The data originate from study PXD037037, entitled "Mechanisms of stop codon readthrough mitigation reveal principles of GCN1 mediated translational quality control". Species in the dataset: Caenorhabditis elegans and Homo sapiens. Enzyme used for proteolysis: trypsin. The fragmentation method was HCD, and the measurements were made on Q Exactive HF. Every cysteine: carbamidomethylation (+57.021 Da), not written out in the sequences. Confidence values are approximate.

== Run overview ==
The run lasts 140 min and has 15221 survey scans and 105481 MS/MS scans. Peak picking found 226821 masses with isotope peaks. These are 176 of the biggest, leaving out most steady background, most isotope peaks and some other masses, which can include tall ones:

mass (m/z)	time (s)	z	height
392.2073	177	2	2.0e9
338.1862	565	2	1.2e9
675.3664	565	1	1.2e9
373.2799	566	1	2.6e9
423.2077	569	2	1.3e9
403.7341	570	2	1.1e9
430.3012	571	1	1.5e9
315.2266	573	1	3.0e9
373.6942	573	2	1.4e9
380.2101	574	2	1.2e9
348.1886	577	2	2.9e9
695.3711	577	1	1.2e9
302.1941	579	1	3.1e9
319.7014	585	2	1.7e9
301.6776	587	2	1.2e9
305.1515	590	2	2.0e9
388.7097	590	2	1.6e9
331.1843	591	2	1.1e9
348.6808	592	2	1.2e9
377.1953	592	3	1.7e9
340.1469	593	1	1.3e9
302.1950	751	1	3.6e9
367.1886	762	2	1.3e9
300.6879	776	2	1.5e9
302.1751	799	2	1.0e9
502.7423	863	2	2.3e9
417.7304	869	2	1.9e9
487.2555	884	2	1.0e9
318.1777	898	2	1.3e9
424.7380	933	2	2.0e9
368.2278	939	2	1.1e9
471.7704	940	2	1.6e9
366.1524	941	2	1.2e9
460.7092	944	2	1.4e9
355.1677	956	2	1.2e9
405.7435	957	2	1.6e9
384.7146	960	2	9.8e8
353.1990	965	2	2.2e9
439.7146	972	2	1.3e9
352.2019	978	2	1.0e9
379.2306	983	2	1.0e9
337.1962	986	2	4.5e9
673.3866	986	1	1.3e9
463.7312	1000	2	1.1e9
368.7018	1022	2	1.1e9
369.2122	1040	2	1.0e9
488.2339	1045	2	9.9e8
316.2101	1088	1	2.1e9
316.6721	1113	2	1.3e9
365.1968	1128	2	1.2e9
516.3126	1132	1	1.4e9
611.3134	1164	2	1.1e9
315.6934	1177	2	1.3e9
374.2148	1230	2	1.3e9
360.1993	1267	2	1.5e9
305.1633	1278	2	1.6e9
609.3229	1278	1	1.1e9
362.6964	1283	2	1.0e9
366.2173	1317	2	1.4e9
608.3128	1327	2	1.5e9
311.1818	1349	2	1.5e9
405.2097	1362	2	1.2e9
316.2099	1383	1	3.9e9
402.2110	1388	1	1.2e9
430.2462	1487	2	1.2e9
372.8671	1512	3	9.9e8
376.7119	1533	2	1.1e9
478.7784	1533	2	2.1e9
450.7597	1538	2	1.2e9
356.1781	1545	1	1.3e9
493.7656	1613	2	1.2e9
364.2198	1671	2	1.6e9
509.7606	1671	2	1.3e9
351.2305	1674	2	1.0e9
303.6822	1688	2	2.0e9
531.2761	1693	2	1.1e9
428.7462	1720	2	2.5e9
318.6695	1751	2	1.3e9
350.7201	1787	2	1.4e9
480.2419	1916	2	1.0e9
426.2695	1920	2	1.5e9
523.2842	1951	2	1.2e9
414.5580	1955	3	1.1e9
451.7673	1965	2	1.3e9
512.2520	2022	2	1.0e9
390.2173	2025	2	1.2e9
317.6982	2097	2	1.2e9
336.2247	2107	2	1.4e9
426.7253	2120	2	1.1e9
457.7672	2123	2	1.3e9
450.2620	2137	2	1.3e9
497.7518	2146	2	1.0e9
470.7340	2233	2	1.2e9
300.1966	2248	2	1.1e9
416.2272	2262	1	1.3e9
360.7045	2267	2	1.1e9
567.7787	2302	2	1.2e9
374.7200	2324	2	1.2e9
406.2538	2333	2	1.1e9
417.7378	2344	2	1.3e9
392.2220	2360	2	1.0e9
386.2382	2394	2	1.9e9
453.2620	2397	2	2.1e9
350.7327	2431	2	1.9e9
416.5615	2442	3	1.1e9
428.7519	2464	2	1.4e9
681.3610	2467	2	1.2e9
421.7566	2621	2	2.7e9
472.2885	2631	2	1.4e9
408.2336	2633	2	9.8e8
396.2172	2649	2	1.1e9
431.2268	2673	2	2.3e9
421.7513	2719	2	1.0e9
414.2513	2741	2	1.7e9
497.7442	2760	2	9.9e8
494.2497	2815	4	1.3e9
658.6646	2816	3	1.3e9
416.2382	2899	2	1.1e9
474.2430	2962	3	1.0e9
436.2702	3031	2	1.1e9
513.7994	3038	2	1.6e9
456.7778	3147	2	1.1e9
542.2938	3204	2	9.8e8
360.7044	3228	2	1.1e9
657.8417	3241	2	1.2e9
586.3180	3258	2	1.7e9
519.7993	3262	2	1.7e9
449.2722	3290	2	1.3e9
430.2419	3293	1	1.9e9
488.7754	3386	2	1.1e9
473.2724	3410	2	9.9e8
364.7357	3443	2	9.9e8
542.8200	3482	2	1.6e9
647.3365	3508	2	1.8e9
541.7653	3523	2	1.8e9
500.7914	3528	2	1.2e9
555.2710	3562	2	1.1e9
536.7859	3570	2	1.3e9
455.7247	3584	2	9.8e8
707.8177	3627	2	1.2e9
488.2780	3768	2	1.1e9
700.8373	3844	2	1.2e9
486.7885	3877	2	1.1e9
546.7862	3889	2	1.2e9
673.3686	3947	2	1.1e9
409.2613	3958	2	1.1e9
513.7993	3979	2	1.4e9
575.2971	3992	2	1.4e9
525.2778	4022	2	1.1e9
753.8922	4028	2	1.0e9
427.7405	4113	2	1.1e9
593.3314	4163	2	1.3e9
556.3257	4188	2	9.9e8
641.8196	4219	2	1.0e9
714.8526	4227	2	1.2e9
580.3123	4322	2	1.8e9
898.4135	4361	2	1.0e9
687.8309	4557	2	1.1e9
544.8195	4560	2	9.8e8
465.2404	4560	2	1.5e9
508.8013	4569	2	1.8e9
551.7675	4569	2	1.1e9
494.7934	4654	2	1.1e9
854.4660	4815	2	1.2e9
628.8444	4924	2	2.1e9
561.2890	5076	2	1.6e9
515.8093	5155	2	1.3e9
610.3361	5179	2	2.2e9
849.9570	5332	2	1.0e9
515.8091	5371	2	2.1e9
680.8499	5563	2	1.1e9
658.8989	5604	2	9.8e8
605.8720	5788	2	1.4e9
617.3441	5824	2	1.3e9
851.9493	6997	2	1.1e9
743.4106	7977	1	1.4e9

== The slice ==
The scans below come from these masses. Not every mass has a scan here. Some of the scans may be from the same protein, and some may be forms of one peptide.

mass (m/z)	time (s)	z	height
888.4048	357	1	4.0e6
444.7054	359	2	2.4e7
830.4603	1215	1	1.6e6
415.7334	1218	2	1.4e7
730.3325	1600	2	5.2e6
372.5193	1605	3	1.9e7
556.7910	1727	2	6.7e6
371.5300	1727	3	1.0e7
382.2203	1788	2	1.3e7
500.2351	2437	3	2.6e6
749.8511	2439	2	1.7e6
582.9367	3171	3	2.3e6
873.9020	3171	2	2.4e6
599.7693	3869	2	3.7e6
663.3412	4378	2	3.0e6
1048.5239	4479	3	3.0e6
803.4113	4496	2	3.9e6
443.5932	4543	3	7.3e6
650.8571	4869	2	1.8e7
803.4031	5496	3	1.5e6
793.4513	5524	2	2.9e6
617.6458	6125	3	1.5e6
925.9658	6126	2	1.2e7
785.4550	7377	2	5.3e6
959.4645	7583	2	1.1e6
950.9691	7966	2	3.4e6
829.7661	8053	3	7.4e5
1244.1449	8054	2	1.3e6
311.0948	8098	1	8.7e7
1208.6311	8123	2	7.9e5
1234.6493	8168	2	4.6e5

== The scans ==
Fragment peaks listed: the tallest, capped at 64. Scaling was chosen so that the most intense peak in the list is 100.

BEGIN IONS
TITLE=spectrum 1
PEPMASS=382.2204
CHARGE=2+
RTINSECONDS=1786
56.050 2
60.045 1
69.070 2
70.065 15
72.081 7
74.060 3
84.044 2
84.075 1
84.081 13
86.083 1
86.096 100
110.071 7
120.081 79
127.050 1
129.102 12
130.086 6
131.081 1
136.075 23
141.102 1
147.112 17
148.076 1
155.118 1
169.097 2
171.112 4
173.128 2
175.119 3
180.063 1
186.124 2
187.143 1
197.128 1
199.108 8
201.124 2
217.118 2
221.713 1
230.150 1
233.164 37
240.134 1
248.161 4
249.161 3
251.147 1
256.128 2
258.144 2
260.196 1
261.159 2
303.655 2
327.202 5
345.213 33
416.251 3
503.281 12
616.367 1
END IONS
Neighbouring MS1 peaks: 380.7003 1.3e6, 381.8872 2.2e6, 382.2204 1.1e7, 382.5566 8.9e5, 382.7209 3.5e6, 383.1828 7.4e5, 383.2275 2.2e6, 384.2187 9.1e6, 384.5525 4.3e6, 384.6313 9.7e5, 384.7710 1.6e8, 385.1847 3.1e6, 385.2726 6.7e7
Likeliest peptide: FISAPTK 0.99
Peak annotations:
60.045,immonium S
70.065,immonium P
74.060,immonium T
84.081,immonium K-NH3
86.096,immonium L/I
120.081,immonium F
129.102,y1-H2O
130.086,y1-NH3
141.102,internal AP-CO
147.112,y1
169.097,internal AP
171.112,internal PT-CO
173.128,internal IS-CO
199.108,internal PT
201.124,internal IS
230.150,y2-H2O
233.164,a2
248.161,y2
256.128,internal SAP
261.159,b2
327.202,y3-H2O
345.213,y3
416.251,y4
503.281,y5
616.367,y6

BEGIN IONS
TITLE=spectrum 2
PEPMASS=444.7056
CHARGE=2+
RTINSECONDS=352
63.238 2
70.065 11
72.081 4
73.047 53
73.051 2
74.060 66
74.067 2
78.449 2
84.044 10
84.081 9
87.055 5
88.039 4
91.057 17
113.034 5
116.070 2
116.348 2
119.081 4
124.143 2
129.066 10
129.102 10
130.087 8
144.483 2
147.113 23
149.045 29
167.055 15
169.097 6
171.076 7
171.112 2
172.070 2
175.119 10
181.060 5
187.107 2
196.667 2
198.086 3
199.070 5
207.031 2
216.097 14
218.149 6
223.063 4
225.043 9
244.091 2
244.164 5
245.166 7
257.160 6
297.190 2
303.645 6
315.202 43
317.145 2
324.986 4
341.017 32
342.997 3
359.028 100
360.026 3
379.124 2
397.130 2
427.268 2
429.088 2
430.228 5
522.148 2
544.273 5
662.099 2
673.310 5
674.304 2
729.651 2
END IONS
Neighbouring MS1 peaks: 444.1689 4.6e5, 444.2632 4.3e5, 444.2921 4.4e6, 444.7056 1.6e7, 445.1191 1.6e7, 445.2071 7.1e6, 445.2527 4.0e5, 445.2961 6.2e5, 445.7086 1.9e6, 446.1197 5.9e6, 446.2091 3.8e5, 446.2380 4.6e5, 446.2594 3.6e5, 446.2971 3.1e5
Likeliest peptide: TNENDPAK 0.99
Peak annotations:
70.065,immonium P
74.060,a1
84.044,immonium E-H2O
84.081,immonium K-NH3
87.055,immonium N
88.039,immonium D
129.102,y1-H2O
130.087,y1-NH3
147.113,y1
198.086,b2-H2O
199.070,b2-NH3
216.097,b2
218.149,y2
297.190,y3-H2O
315.202,y3
317.145,a3
430.228,y4
544.273,y5
673.310,y6

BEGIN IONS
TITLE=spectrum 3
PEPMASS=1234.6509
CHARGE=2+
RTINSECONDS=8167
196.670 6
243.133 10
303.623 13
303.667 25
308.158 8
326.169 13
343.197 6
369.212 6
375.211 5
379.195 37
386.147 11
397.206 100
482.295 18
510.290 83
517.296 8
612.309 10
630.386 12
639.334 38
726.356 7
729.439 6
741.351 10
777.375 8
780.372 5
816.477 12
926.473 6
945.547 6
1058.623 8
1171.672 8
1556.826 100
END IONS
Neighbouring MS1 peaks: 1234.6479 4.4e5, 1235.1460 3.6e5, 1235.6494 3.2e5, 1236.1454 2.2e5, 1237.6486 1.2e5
Likeliest peptide: EIT(-h2o)AIESSVPCQLLESVLQELK 0.75; alternatively E(-h2o)ITAIESSVPCQLLESVLQELK 0.10
Peak annotations for the first candidate:
243.133,b2
308.158,b3-H2O
326.169,b3
369.212,a4
379.195,b4-H2O
386.147,internal PCQ
397.206,b4
482.295,a5
510.290,b5
517.296,y4
630.386,y5
639.334,b6
726.356,b7
729.439,y6
741.351,internal PCQLLE
816.477,y7
1171.672,y10
1556.826,y13

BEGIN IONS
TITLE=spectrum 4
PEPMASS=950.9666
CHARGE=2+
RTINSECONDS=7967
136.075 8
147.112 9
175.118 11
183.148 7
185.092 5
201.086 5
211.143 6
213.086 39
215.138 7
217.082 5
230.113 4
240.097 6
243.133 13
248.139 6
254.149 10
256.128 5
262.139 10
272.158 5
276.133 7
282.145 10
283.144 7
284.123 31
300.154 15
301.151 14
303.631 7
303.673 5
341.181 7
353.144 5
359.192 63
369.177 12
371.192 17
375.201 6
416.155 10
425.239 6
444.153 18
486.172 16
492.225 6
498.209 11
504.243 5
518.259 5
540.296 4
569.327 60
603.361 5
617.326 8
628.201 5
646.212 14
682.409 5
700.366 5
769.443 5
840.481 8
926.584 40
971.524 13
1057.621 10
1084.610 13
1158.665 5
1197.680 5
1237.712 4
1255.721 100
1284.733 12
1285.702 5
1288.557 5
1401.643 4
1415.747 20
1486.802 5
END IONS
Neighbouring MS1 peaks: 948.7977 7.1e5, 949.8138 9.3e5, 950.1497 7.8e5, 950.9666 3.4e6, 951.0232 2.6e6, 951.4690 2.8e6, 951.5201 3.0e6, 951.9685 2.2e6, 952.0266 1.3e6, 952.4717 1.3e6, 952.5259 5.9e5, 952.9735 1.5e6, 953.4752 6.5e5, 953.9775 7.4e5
Likeliest peptide: SDPDACPTMPLLAMLLR 0.99
Peak annotations:
175.118,y1
284.123,internal PDA
444.153,internal PDAC
603.361,y5
628.201,b6-H2O
646.212,b6
926.584,y8
1057.621,y9
1158.665,y10
1237.712,y11-H2O
1255.721,y11
1415.747,y12
1486.802,y13

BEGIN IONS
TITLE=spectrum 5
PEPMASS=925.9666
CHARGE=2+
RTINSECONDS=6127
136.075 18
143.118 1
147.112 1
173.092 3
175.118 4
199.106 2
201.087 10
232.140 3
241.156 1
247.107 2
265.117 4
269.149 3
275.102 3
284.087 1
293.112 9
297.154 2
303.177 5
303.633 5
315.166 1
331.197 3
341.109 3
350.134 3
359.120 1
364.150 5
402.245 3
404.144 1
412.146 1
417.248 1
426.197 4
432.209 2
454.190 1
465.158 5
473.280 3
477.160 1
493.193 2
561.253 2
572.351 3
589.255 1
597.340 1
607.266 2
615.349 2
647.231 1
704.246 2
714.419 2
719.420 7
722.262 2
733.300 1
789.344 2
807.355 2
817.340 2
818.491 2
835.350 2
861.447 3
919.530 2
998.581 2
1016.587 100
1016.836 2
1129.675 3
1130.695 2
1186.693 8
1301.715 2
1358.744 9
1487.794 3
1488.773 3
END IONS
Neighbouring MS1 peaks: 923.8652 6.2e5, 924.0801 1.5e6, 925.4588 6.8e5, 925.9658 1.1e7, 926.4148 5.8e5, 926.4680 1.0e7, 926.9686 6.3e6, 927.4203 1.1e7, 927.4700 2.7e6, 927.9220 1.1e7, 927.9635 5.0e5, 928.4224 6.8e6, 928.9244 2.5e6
Likeliest peptide: AEYEGDGIPTVFVAVAGR 0.99
Peak annotations:
136.075,immonium Y
173.092,a2
175.118,y1
199.106,internal PT
201.087,b2
232.140,y2
265.117,internal EY-CO
275.102,internal EY-H2O
293.112,internal EY
303.177,y3
350.134,internal YEG
359.120,internal EGDG
364.150,b3
402.245,y4
417.248,internal VFVA
465.158,internal YEGD
473.280,y5
493.193,b4
572.351,y6
615.349,internal PTVFVA
647.231,b6-H2O
704.246,b7-H2O
719.420,y7
722.262,b7
807.355,a8
817.340,b8-H2O
818.491,y8
835.350,b8
919.530,y9
998.581,y10-H2O
1016.587,y10
1129.675,y11
1186.693,y12
1301.715,y13
1358.744,y14
1487.794,y15

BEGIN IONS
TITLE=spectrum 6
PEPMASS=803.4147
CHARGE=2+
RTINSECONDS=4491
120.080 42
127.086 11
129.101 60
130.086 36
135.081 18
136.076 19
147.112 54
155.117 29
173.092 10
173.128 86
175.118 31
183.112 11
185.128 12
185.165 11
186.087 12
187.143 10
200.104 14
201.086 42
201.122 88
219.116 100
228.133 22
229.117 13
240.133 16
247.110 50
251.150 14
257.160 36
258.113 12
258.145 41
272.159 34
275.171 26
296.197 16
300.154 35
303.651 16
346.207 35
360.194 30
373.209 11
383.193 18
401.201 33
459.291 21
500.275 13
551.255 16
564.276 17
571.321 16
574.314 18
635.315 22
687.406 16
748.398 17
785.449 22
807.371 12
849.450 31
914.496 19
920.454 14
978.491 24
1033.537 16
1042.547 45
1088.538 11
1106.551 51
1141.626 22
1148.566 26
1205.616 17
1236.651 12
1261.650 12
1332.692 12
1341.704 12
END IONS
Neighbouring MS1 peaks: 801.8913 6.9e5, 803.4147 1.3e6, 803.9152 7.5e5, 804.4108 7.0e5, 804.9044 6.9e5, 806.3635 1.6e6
Likeliest peptide: TVAEVQETLAEM(ox)IR 0.90
Peak annotations:
173.128,a2
175.118,y1
183.112,b2-H2O
201.122,b2
272.159,b3
300.154,internal VAE
373.209,a4
383.193,b4-H2O
401.201,b4
500.275,b5
564.276,y4
571.321,y5-CH4SO
635.315,y5
748.398,y6
785.449,y7-CH4SO
849.450,y7
914.496,y8-CH4SO
978.491,y8
1042.547,b10
1088.538,y9-H2O
1106.551,y9
1205.616,y10
1341.704,y12-CH4SO

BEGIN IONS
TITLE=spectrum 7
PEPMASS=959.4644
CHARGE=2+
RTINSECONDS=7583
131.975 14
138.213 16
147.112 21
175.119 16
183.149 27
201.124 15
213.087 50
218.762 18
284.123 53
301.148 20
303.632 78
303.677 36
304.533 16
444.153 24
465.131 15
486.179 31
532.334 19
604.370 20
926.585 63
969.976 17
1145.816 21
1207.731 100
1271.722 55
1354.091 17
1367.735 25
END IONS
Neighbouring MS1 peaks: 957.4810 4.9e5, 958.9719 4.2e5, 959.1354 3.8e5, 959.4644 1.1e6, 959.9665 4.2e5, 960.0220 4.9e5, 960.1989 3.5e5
Likeliest peptide: SDPDACPTM(ox)PLLAMLLR picked at isotope +1 0.90
Peak annotations:
175.119,y1
284.123,internal PDA
444.153,internal PDAC
486.179,b5
532.334,y4
926.585,y8
1271.722,y11

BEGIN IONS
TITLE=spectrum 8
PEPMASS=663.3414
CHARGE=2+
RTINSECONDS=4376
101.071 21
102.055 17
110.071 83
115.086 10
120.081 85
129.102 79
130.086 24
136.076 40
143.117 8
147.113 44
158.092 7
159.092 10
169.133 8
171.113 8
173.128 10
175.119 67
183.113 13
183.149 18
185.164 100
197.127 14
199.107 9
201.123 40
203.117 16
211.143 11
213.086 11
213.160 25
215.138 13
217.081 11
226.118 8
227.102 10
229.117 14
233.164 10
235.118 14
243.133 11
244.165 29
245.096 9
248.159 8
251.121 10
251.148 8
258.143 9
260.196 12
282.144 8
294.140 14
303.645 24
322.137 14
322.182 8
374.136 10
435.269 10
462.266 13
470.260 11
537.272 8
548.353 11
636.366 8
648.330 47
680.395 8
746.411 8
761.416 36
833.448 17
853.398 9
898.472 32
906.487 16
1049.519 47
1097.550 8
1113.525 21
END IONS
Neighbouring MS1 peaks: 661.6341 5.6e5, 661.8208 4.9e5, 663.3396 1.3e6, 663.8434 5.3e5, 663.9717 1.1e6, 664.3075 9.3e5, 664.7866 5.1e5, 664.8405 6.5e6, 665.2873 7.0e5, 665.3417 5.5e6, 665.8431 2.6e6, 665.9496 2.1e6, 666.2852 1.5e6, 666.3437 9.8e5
Likeliest peptide: VISESM(ox)DILFR 0.99
Peak annotations:
102.055,immonium E
120.081,immonium F
158.092,y1-NH3
175.119,y1
185.164,a2
213.160,b2
322.182,y2
435.269,y3
548.353,y4
833.448,y7-CH4SO
1049.519,y9-CH4SO
1113.525,y9

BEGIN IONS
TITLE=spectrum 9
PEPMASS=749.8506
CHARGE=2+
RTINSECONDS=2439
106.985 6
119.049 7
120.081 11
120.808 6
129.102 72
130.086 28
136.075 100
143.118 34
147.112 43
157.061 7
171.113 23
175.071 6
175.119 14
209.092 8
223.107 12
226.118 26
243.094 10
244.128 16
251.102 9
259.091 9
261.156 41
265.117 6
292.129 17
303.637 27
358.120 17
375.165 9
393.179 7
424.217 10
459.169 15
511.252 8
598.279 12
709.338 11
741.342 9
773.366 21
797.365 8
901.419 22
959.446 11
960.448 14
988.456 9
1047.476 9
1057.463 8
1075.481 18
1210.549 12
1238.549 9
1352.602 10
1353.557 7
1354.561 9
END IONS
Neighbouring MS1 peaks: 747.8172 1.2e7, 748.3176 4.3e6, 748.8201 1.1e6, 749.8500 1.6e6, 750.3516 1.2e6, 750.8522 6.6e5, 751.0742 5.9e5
Likeliest peptide: N(deam)CRDLLQSSYNK 0.95
Peak annotations:
129.102,y1-H2O
130.086,y1-NH3
136.075,immonium Y
147.112,y1
157.061,internal SS-H2O
175.071,internal SS
223.107,internal SY-CO
244.128,y2-NH3
251.102,internal SY
261.156,y2
424.217,y3
511.252,y4
598.279,y5
741.342,parent-NH3²⁺
773.366,b6
901.419,b7
988.456,b8
1057.463,b9-H2O
1075.481,b9
1210.549,a10
1238.549,b10
1352.602,b11

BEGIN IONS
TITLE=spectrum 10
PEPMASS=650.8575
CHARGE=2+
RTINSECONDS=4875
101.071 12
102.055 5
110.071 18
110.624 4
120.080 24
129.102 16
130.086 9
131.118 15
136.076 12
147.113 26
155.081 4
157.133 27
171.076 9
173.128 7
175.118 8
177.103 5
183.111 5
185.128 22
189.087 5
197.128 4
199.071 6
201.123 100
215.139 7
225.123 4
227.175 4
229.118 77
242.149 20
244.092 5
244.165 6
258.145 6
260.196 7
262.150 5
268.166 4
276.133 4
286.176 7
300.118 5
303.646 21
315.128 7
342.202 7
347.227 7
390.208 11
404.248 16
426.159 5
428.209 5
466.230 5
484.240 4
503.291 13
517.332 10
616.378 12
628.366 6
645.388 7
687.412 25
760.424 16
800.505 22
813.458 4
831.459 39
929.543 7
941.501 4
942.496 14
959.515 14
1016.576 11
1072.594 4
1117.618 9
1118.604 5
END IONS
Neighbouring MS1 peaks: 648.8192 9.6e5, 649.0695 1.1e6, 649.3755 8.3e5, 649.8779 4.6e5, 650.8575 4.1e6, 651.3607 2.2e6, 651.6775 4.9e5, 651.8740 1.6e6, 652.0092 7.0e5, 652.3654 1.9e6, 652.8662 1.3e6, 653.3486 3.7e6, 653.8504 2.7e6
Likeliest peptide: DLLQADQLGSLK 0.99
Peak annotations:
101.071,immonium Q
129.102,y1-H2O
130.086,y1-NH3
147.113,y1
201.123,a2
227.175,internal LL
229.118,b2
242.149,internal LQ
244.092,internal DQ
258.145,internal LGS
260.196,y2
315.128,internal QAD
342.202,b3
347.227,y3
404.248,y4
517.332,y5
628.366,y6-NH3
645.388,y6
760.424,y7
813.458,y8-H2O
831.459,y8
941.501,y9-H2O
942.496,y9-NH3
959.515,y9
1072.594,y10

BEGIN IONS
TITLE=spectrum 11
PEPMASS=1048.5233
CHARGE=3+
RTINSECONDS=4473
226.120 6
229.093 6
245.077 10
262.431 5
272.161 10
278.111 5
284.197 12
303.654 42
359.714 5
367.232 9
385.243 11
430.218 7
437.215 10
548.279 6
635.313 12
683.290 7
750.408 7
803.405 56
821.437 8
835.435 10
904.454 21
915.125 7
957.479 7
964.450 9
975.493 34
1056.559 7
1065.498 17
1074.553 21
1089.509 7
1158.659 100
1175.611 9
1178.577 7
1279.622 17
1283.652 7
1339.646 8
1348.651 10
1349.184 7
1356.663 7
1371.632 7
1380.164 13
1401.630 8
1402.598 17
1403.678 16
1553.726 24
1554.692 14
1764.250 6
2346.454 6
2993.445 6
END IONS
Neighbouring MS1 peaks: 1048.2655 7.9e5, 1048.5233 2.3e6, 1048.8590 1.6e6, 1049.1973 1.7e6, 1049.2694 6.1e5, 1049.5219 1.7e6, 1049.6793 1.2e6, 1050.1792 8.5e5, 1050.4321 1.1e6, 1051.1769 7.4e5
Likeliest peptide: LGITPPGNAPTVTSM(ox)SSINNTVATPASYHTK 0.90
Peak annotations:
272.161,internal GIT
284.197,b3
367.232,b4-H2O
385.243,b4
437.215,internal PPGNA
548.279,y4
635.313,y5
750.408,b8
803.405,y7
821.437,b9
904.454,y8
957.479,y9-H2O
975.493,y9
1056.559,y10-H2O
1074.553,y10
1175.611,y11
1371.632,y27-NH3²⁺
1380.164,y27²⁺
1403.678,y13

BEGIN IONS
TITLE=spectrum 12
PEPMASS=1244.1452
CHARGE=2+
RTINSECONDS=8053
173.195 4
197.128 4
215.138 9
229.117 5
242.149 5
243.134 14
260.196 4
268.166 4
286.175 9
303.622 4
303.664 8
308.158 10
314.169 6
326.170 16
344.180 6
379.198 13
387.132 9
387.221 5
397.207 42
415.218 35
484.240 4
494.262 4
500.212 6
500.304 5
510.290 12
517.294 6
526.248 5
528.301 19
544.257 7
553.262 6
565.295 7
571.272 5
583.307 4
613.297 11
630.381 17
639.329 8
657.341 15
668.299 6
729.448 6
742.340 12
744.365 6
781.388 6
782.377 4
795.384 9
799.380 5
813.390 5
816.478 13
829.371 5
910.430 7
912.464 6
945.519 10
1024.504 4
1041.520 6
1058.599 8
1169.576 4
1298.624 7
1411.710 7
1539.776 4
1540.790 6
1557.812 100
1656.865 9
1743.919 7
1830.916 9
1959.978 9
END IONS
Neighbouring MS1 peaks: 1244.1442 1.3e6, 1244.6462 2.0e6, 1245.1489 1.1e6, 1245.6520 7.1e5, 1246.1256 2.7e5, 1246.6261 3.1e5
Likeliest peptide: EITAIESSVPCQ(deam)LLESVLQELK 0.95
Peak annotations:
197.128,internal VP
215.138,a2
242.149,internal LQ
243.134,b2
260.196,y2
268.166,internal ITA-H2O
286.175,internal ITA
314.169,internal AIE
326.170,b3-H2O
344.180,b3
387.132,internal PCQ(deam)
387.221,a4
397.207,b4-H2O
415.218,b4
500.212,internal PCQ(deam)L
500.304,a5
510.290,b5-H2O
517.294,y4
528.301,b5
613.297,internal PCQ(deam)LL
630.381,y5
639.329,b6-H2O
657.341,b6
729.448,y6
742.340,internal PCQ(deam)LLE
744.365,b7
813.390,b8-H2O
816.478,y7
912.464,b9-H2O
945.519,y8
1058.599,y9
1539.776,y13-H2O
1540.790,y13-NH3
1557.812,y13
1656.865,y14
1743.919,y15
1830.916,y16
1959.978,y17

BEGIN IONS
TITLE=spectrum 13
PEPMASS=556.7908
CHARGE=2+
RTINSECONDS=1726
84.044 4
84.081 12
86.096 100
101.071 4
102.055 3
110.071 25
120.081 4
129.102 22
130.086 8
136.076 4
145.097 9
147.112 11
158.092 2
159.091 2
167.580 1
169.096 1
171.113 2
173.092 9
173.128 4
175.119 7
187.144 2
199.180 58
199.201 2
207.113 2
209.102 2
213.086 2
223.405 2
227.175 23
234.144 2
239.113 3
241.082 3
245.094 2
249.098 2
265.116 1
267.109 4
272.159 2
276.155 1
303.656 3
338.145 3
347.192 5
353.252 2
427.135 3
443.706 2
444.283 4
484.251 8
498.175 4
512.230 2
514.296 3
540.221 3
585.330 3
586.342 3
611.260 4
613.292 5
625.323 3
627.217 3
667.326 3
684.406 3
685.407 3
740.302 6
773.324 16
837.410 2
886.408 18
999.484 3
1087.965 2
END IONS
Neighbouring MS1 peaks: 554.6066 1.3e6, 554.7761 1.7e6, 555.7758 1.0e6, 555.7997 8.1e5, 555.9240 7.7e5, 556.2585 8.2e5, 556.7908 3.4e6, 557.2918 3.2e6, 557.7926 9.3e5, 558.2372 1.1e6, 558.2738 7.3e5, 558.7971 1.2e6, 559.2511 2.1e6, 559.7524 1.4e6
Likeliest peptide: LLLCEHAEK 0.99
Peak annotations:
84.044,immonium E-H2O
84.081,immonium K-NH3
86.096,immonium L/I
102.055,immonium E
110.071,immonium H
129.102,y1-H2O
130.086,y1-NH3
147.112,y1
199.180,a2
209.102,internal HA
227.175,b2
239.113,internal EH-CO
249.098,internal EH-H2O
267.109,internal EH
276.155,y2
338.145,internal EHA
347.192,y3
443.706,y7²⁺
484.251,y4
498.175,internal CEHA
540.221,internal LCEH
613.292,y5
773.324,y6
886.408,y7
999.484,y8

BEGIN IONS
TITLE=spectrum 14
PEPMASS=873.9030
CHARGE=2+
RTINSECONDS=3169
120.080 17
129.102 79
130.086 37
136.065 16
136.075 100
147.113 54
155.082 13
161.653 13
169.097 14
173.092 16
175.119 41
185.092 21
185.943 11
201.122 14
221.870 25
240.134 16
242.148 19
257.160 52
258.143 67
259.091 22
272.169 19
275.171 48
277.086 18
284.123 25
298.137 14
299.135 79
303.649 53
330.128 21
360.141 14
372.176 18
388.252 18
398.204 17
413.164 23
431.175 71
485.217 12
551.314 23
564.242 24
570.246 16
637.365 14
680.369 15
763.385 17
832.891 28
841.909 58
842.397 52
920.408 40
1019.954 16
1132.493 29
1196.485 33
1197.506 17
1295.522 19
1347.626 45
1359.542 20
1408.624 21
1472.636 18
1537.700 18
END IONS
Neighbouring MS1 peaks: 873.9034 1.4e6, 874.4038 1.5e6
Likeliest peptide: ERYDNLEM(ox)EYLQK 0.99
Peak annotations:
129.102,y1-H2O
130.086,y1-NH3
136.075,immonium Y
147.113,y1
257.160,y2-H2O
258.143,y2-NH3
275.171,y2
388.252,y3
551.314,y4
564.242,b4
680.369,y5
920.408,b7
1132.493,b9-CH4SO
1196.485,b9
1359.542,b10
1472.636,b11

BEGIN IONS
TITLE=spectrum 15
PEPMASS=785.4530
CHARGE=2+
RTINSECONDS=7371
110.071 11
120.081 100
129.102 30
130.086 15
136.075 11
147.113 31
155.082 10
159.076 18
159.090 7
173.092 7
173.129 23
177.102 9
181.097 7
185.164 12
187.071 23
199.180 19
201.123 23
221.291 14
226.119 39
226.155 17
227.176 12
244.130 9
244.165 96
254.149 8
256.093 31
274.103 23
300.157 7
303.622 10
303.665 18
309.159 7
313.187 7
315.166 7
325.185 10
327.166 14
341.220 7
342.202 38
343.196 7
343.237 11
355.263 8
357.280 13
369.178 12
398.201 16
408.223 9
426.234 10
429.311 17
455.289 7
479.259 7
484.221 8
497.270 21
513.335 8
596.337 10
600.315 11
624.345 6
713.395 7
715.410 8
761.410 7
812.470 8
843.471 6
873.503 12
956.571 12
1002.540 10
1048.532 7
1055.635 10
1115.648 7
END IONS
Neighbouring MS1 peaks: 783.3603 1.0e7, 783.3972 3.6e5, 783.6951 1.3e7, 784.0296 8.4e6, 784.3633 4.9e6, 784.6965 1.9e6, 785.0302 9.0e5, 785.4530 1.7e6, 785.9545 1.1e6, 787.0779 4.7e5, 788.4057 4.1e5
Likeliest peptide: ATAATVVLQAMGLVPK 0.99
Peak annotations:
129.102,y1-H2O
130.086,y1-NH3
147.113,y1
155.082,b2-H2O
173.092,b2
226.119,b3-H2O
226.155,y2-H2O
244.130,b3
244.165,y2
313.187,internal LQA
315.166,b4
341.220,internal VLQ
343.196,internal AATV
343.237,y3
398.201,b5-H2O
497.270,b6-H2O
513.335,y5
596.337,b7-H2O
715.410,y7
843.471,y8
956.571,y9
1055.635,y10

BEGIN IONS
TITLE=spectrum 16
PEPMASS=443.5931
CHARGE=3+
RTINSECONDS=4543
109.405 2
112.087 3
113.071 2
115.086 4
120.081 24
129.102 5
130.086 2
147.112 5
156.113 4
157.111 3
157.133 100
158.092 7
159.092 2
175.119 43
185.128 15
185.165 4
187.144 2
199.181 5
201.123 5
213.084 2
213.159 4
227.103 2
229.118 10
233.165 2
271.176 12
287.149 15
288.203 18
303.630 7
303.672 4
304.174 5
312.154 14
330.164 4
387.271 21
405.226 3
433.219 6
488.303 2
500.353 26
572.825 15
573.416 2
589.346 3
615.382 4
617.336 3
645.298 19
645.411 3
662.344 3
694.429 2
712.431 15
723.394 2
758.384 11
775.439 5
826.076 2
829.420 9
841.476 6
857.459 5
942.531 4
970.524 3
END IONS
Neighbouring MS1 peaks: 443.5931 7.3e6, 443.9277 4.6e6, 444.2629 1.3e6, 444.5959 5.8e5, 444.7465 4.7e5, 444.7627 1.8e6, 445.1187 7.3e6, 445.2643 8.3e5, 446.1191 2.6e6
Likeliest peptide: ALFRQ(deam)PDLVLR 0.98
Peak annotations:
112.087,immonium R-NH3
120.081,immonium F
157.133,a2
158.092,y1-NH3
175.119,y1
185.128,b2
185.165,internal LV-CO
201.123,internal DL-CO
213.159,internal LV
227.103,internal Q(deam)P
229.118,internal DL
271.176,y2-NH3
288.203,y2
304.174,internal FR
387.271,y3
433.219,internal FRQ(deam)
488.303,b4
500.353,y4
572.825,y9²⁺
589.346,a5
615.382,y5
617.336,b5
694.429,y6-H2O
712.431,y6
829.420,b7
841.476,y7

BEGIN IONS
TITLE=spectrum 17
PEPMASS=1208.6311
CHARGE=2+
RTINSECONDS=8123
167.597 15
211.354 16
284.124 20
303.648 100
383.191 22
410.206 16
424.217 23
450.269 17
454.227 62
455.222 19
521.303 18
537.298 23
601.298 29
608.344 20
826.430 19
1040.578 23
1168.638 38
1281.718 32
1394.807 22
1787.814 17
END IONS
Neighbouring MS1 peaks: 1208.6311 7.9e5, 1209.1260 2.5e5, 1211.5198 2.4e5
Likeliest peptide: VYNGAADAASTLLGAITSFAAGFVK picked at isotope +1 0.85
Peak annotations:
450.269,y4
521.303,y5
826.430,y8
1040.578,y10
1168.638,y12
1281.718,y13
1394.807,y14

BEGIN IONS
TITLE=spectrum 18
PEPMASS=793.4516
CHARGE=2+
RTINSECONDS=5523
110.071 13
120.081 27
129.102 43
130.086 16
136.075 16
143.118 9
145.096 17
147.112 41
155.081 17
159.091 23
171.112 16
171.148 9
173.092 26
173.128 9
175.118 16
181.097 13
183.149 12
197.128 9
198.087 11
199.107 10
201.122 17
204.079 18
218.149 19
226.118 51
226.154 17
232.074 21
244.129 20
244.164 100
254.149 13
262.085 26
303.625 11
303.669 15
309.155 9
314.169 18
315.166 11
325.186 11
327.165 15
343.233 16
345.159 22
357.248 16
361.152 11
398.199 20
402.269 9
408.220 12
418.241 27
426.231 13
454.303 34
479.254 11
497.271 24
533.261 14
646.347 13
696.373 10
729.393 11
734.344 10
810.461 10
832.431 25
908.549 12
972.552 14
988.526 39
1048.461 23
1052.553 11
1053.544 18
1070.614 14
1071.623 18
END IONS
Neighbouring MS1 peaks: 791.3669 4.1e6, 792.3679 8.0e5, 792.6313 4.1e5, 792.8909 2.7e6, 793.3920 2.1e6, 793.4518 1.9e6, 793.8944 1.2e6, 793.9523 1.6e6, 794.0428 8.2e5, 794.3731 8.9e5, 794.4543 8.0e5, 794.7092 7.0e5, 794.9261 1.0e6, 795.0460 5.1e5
Relative to scan 15, the neutral mass is about 16.00 Da heavier. Recurring here: scan 15's b2, b3, b4, y1, y2 and y3. Moved by the same mass: that scan's y9 to 972.552, y10 to 1071.623.
Likeliest peptide: ATAATVVLQAM(ox)GLVPK 0.99
Peak annotations:
129.102,y1-H2O
130.086,y1-NH3
145.096,a2
147.112,y1
155.081,b2-H2O
173.092,b2
226.118,b3-H2O
226.154,y2-H2O
244.129,b3
244.164,y2
315.166,b4
343.233,y3
398.199,b5-H2O
497.271,b6-H2O
908.549,y9-CH4SO
972.552,y9
1071.623,y10

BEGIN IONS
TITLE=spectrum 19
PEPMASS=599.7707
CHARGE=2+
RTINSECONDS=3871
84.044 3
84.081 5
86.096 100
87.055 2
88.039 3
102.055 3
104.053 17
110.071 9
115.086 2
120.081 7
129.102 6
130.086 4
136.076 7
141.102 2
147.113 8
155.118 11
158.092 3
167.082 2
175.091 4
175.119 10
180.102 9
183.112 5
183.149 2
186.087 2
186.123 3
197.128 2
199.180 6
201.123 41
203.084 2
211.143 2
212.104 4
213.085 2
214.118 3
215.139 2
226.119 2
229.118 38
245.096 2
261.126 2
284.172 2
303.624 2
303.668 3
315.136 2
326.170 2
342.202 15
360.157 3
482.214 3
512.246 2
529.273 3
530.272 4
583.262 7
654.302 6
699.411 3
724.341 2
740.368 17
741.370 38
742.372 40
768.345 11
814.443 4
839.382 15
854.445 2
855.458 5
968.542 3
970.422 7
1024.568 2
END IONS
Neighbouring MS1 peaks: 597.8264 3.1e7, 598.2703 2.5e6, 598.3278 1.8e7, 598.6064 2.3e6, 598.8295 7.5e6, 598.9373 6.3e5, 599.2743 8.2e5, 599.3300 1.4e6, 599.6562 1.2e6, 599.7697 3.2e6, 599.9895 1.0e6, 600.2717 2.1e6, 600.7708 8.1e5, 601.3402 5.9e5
Likeliest peptide: DLMANATCFR 0.99
Peak annotations:
86.096,immonium L/I
87.055,immonium N
88.039,a1
104.053,immonium M
120.081,immonium F
158.092,y1-NH3
175.091,internal MA-CO
175.119,y1
186.087,internal AN
201.123,a2
203.084,internal MA
229.118,b2
360.157,b3
482.214,y3
583.262,y4
654.302,y5
768.345,y6
839.382,y7
970.422,y8

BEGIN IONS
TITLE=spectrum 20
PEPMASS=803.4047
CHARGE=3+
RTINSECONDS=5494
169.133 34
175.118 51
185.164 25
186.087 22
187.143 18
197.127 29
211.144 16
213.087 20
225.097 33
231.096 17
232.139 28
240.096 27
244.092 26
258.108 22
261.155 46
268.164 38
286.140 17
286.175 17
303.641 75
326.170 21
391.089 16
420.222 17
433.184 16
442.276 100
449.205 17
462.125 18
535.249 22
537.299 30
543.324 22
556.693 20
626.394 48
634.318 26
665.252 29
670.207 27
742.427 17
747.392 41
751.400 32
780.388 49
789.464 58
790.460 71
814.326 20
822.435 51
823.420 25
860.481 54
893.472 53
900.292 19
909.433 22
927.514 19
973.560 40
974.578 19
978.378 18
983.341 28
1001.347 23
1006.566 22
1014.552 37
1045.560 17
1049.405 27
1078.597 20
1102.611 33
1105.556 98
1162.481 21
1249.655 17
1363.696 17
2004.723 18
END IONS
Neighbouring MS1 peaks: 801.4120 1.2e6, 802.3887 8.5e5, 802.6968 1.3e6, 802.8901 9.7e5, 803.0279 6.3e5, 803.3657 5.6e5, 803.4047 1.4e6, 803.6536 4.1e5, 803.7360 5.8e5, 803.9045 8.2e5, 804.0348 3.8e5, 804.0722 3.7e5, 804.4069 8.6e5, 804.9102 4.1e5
Likeliest peptide: no peptide assigned

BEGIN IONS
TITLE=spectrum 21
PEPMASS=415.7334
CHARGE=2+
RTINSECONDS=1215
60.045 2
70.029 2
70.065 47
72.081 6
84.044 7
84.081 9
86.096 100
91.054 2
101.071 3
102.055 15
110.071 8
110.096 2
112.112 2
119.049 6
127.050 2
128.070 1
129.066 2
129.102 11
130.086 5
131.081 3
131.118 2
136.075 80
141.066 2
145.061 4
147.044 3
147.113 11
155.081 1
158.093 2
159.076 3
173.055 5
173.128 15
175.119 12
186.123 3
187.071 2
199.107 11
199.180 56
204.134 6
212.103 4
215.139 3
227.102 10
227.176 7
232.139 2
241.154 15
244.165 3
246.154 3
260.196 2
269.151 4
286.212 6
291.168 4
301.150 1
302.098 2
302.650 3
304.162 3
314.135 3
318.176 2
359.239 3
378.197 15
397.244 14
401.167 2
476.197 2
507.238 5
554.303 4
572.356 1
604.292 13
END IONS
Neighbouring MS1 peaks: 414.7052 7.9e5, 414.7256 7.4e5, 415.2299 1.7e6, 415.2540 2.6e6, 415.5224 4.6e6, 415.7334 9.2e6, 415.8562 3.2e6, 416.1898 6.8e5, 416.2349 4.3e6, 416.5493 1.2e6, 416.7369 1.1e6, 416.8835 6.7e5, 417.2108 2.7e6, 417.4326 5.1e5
Likeliest peptide: LIPESSGK 0.99
Peak annotations:
60.045,immonium S
70.065,immonium P
84.044,immonium E-H2O
84.081,immonium K-NH3
86.096,immonium L/I
102.055,immonium E
127.050,internal SG-H2O
129.102,y1-H2O
130.086,y1-NH3
145.061,internal SG
147.113,y1
186.123,y2-H2O
199.107,internal PE-CO
199.180,a2
204.134,y2
227.102,internal PE
227.176,b2
291.168,y3
302.650,y6²⁺
314.135,internal PES
378.197,y4
401.167,internal PESS
507.238,y5
604.292,y6

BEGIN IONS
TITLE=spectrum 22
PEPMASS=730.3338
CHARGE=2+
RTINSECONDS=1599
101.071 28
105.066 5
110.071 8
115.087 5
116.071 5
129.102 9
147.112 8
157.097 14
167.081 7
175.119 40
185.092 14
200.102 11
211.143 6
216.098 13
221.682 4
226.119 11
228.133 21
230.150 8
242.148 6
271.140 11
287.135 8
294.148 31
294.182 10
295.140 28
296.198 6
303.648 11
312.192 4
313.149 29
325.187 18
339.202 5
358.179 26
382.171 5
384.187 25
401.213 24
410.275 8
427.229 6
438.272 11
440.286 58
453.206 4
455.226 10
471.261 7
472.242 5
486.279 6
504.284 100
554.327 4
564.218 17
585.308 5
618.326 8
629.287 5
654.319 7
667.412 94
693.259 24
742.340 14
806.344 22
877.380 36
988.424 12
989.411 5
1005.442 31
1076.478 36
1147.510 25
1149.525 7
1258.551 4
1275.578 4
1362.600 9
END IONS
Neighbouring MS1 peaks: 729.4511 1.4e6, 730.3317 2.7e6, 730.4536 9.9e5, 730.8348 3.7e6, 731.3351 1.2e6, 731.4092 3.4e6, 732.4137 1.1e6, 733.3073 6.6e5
Likeliest peptide: PSQAAQAIENCDR 0.99
Peak annotations:
101.071,immonium Q
157.097,a2
167.081,b2-H2O
175.119,y1
185.092,b2
271.140,internal QAA
287.135,internal SQA
295.140,b3-H2O
313.149,b3
384.187,b4
427.229,a5
455.226,b5
564.218,y4
629.287,y11-H2O²⁺
654.319,b7
693.259,y5
806.344,y6
877.380,y7
988.424,y8-NH3
1005.442,y8
1076.478,y9
1147.510,y10
1258.551,y11-NH3
1275.578,y11
1362.600,y12

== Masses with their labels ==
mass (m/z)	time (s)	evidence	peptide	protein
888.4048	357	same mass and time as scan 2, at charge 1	TNENDPAK	DAP3
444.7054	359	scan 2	TNENDPAK	DAP3
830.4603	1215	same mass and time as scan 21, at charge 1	LIPESSGK	NUP133
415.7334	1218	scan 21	LIPESSGK	NUP133
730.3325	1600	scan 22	PSQAAQAIENCDR	RBM45
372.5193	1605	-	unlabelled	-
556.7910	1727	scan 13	LLLCEHAEK	NUP133
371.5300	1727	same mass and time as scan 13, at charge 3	LLLCEHAEK	NUP133
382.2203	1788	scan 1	FISAPTK	COLGALT1
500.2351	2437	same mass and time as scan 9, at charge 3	N(deam)CRDLLQSSYNK	DAP3
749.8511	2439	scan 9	N(deam)CRDLLQSSYNK	DAP3
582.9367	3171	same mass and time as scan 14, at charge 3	ERYDNLEM(ox)EYLQK	NUP133
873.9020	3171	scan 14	ERYDNLEM(ox)EYLQK	NUP133
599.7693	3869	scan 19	DLMANATCFR	SON
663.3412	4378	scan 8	VISESM(ox)DILFR	UFSP2
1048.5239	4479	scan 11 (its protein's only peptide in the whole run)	LGITPPGNAPTVTSM(ox)SSINNTVATPASYHTK	VAPA (rests on one peptide)
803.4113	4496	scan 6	TVAEVQETLAEM(ox)IR	GEMIN5
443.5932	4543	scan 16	ALFRQ(deam)PDLVLR	GEMIN4
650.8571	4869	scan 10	DLLQADQLGSLK	NUP133
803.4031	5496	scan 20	unlabelled	-
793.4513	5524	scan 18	ATAATVVLQAM(ox)GLVPK	SON
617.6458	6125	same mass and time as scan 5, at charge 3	AEYEGDGIPTVFVAVAGR	PAICS
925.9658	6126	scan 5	AEYEGDGIPTVFVAVAGR	PAICS
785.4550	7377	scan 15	ATAATVVLQAMGLVPK	SON
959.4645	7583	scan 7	SDPDACPTM(ox)PLLAMLLR picked at isotope +1	GEMIN4
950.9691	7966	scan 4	SDPDACPTMPLLAMLLR	GEMIN4
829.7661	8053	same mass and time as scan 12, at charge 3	EITAIESSVPCQ(deam)LLESVLQELK	NUP155
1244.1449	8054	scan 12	EITAIESSVPCQ(deam)LLESVLQELK	NUP155
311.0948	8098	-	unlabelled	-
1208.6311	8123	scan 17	VYNGAADAASTLLGAITSFAAGFVK picked at isotope +1	SLC19A1
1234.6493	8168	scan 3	EIT(-h2o)AIESSVPCQLLESVLQELK (site uncertain)	NUP155

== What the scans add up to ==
- Scans 2 and 9: 2 peptides of Small ribosomal subunit protein mS29 (DAP3, P51398, Homo sapiens). These scans cover residues 51-58 and 164-175 of its 398 residues.
- Scans 4, 7 and 16: 2 peptides of Gem-associated protein 4 (GEMIN4, P57678, Homo sapiens). These scans cover residues 205-221 and 446-456 of its 1058 residues.
- Scans 10, 13, 14 and 21: 4 peptides of Nuclear pore complex protein Nup133 (NUP133, Q8WUM0, Homo sapiens). These scans cover residues 232-239, 638-646, 830-842 and 1124-1135 of its 1156 residues.
- Scans 15, 18 and 19: 2 peptides of Isoform A of Protein SON (SON, P18583-2, Homo sapiens). These scans cover residues 2110-2135 of its 2140 residues.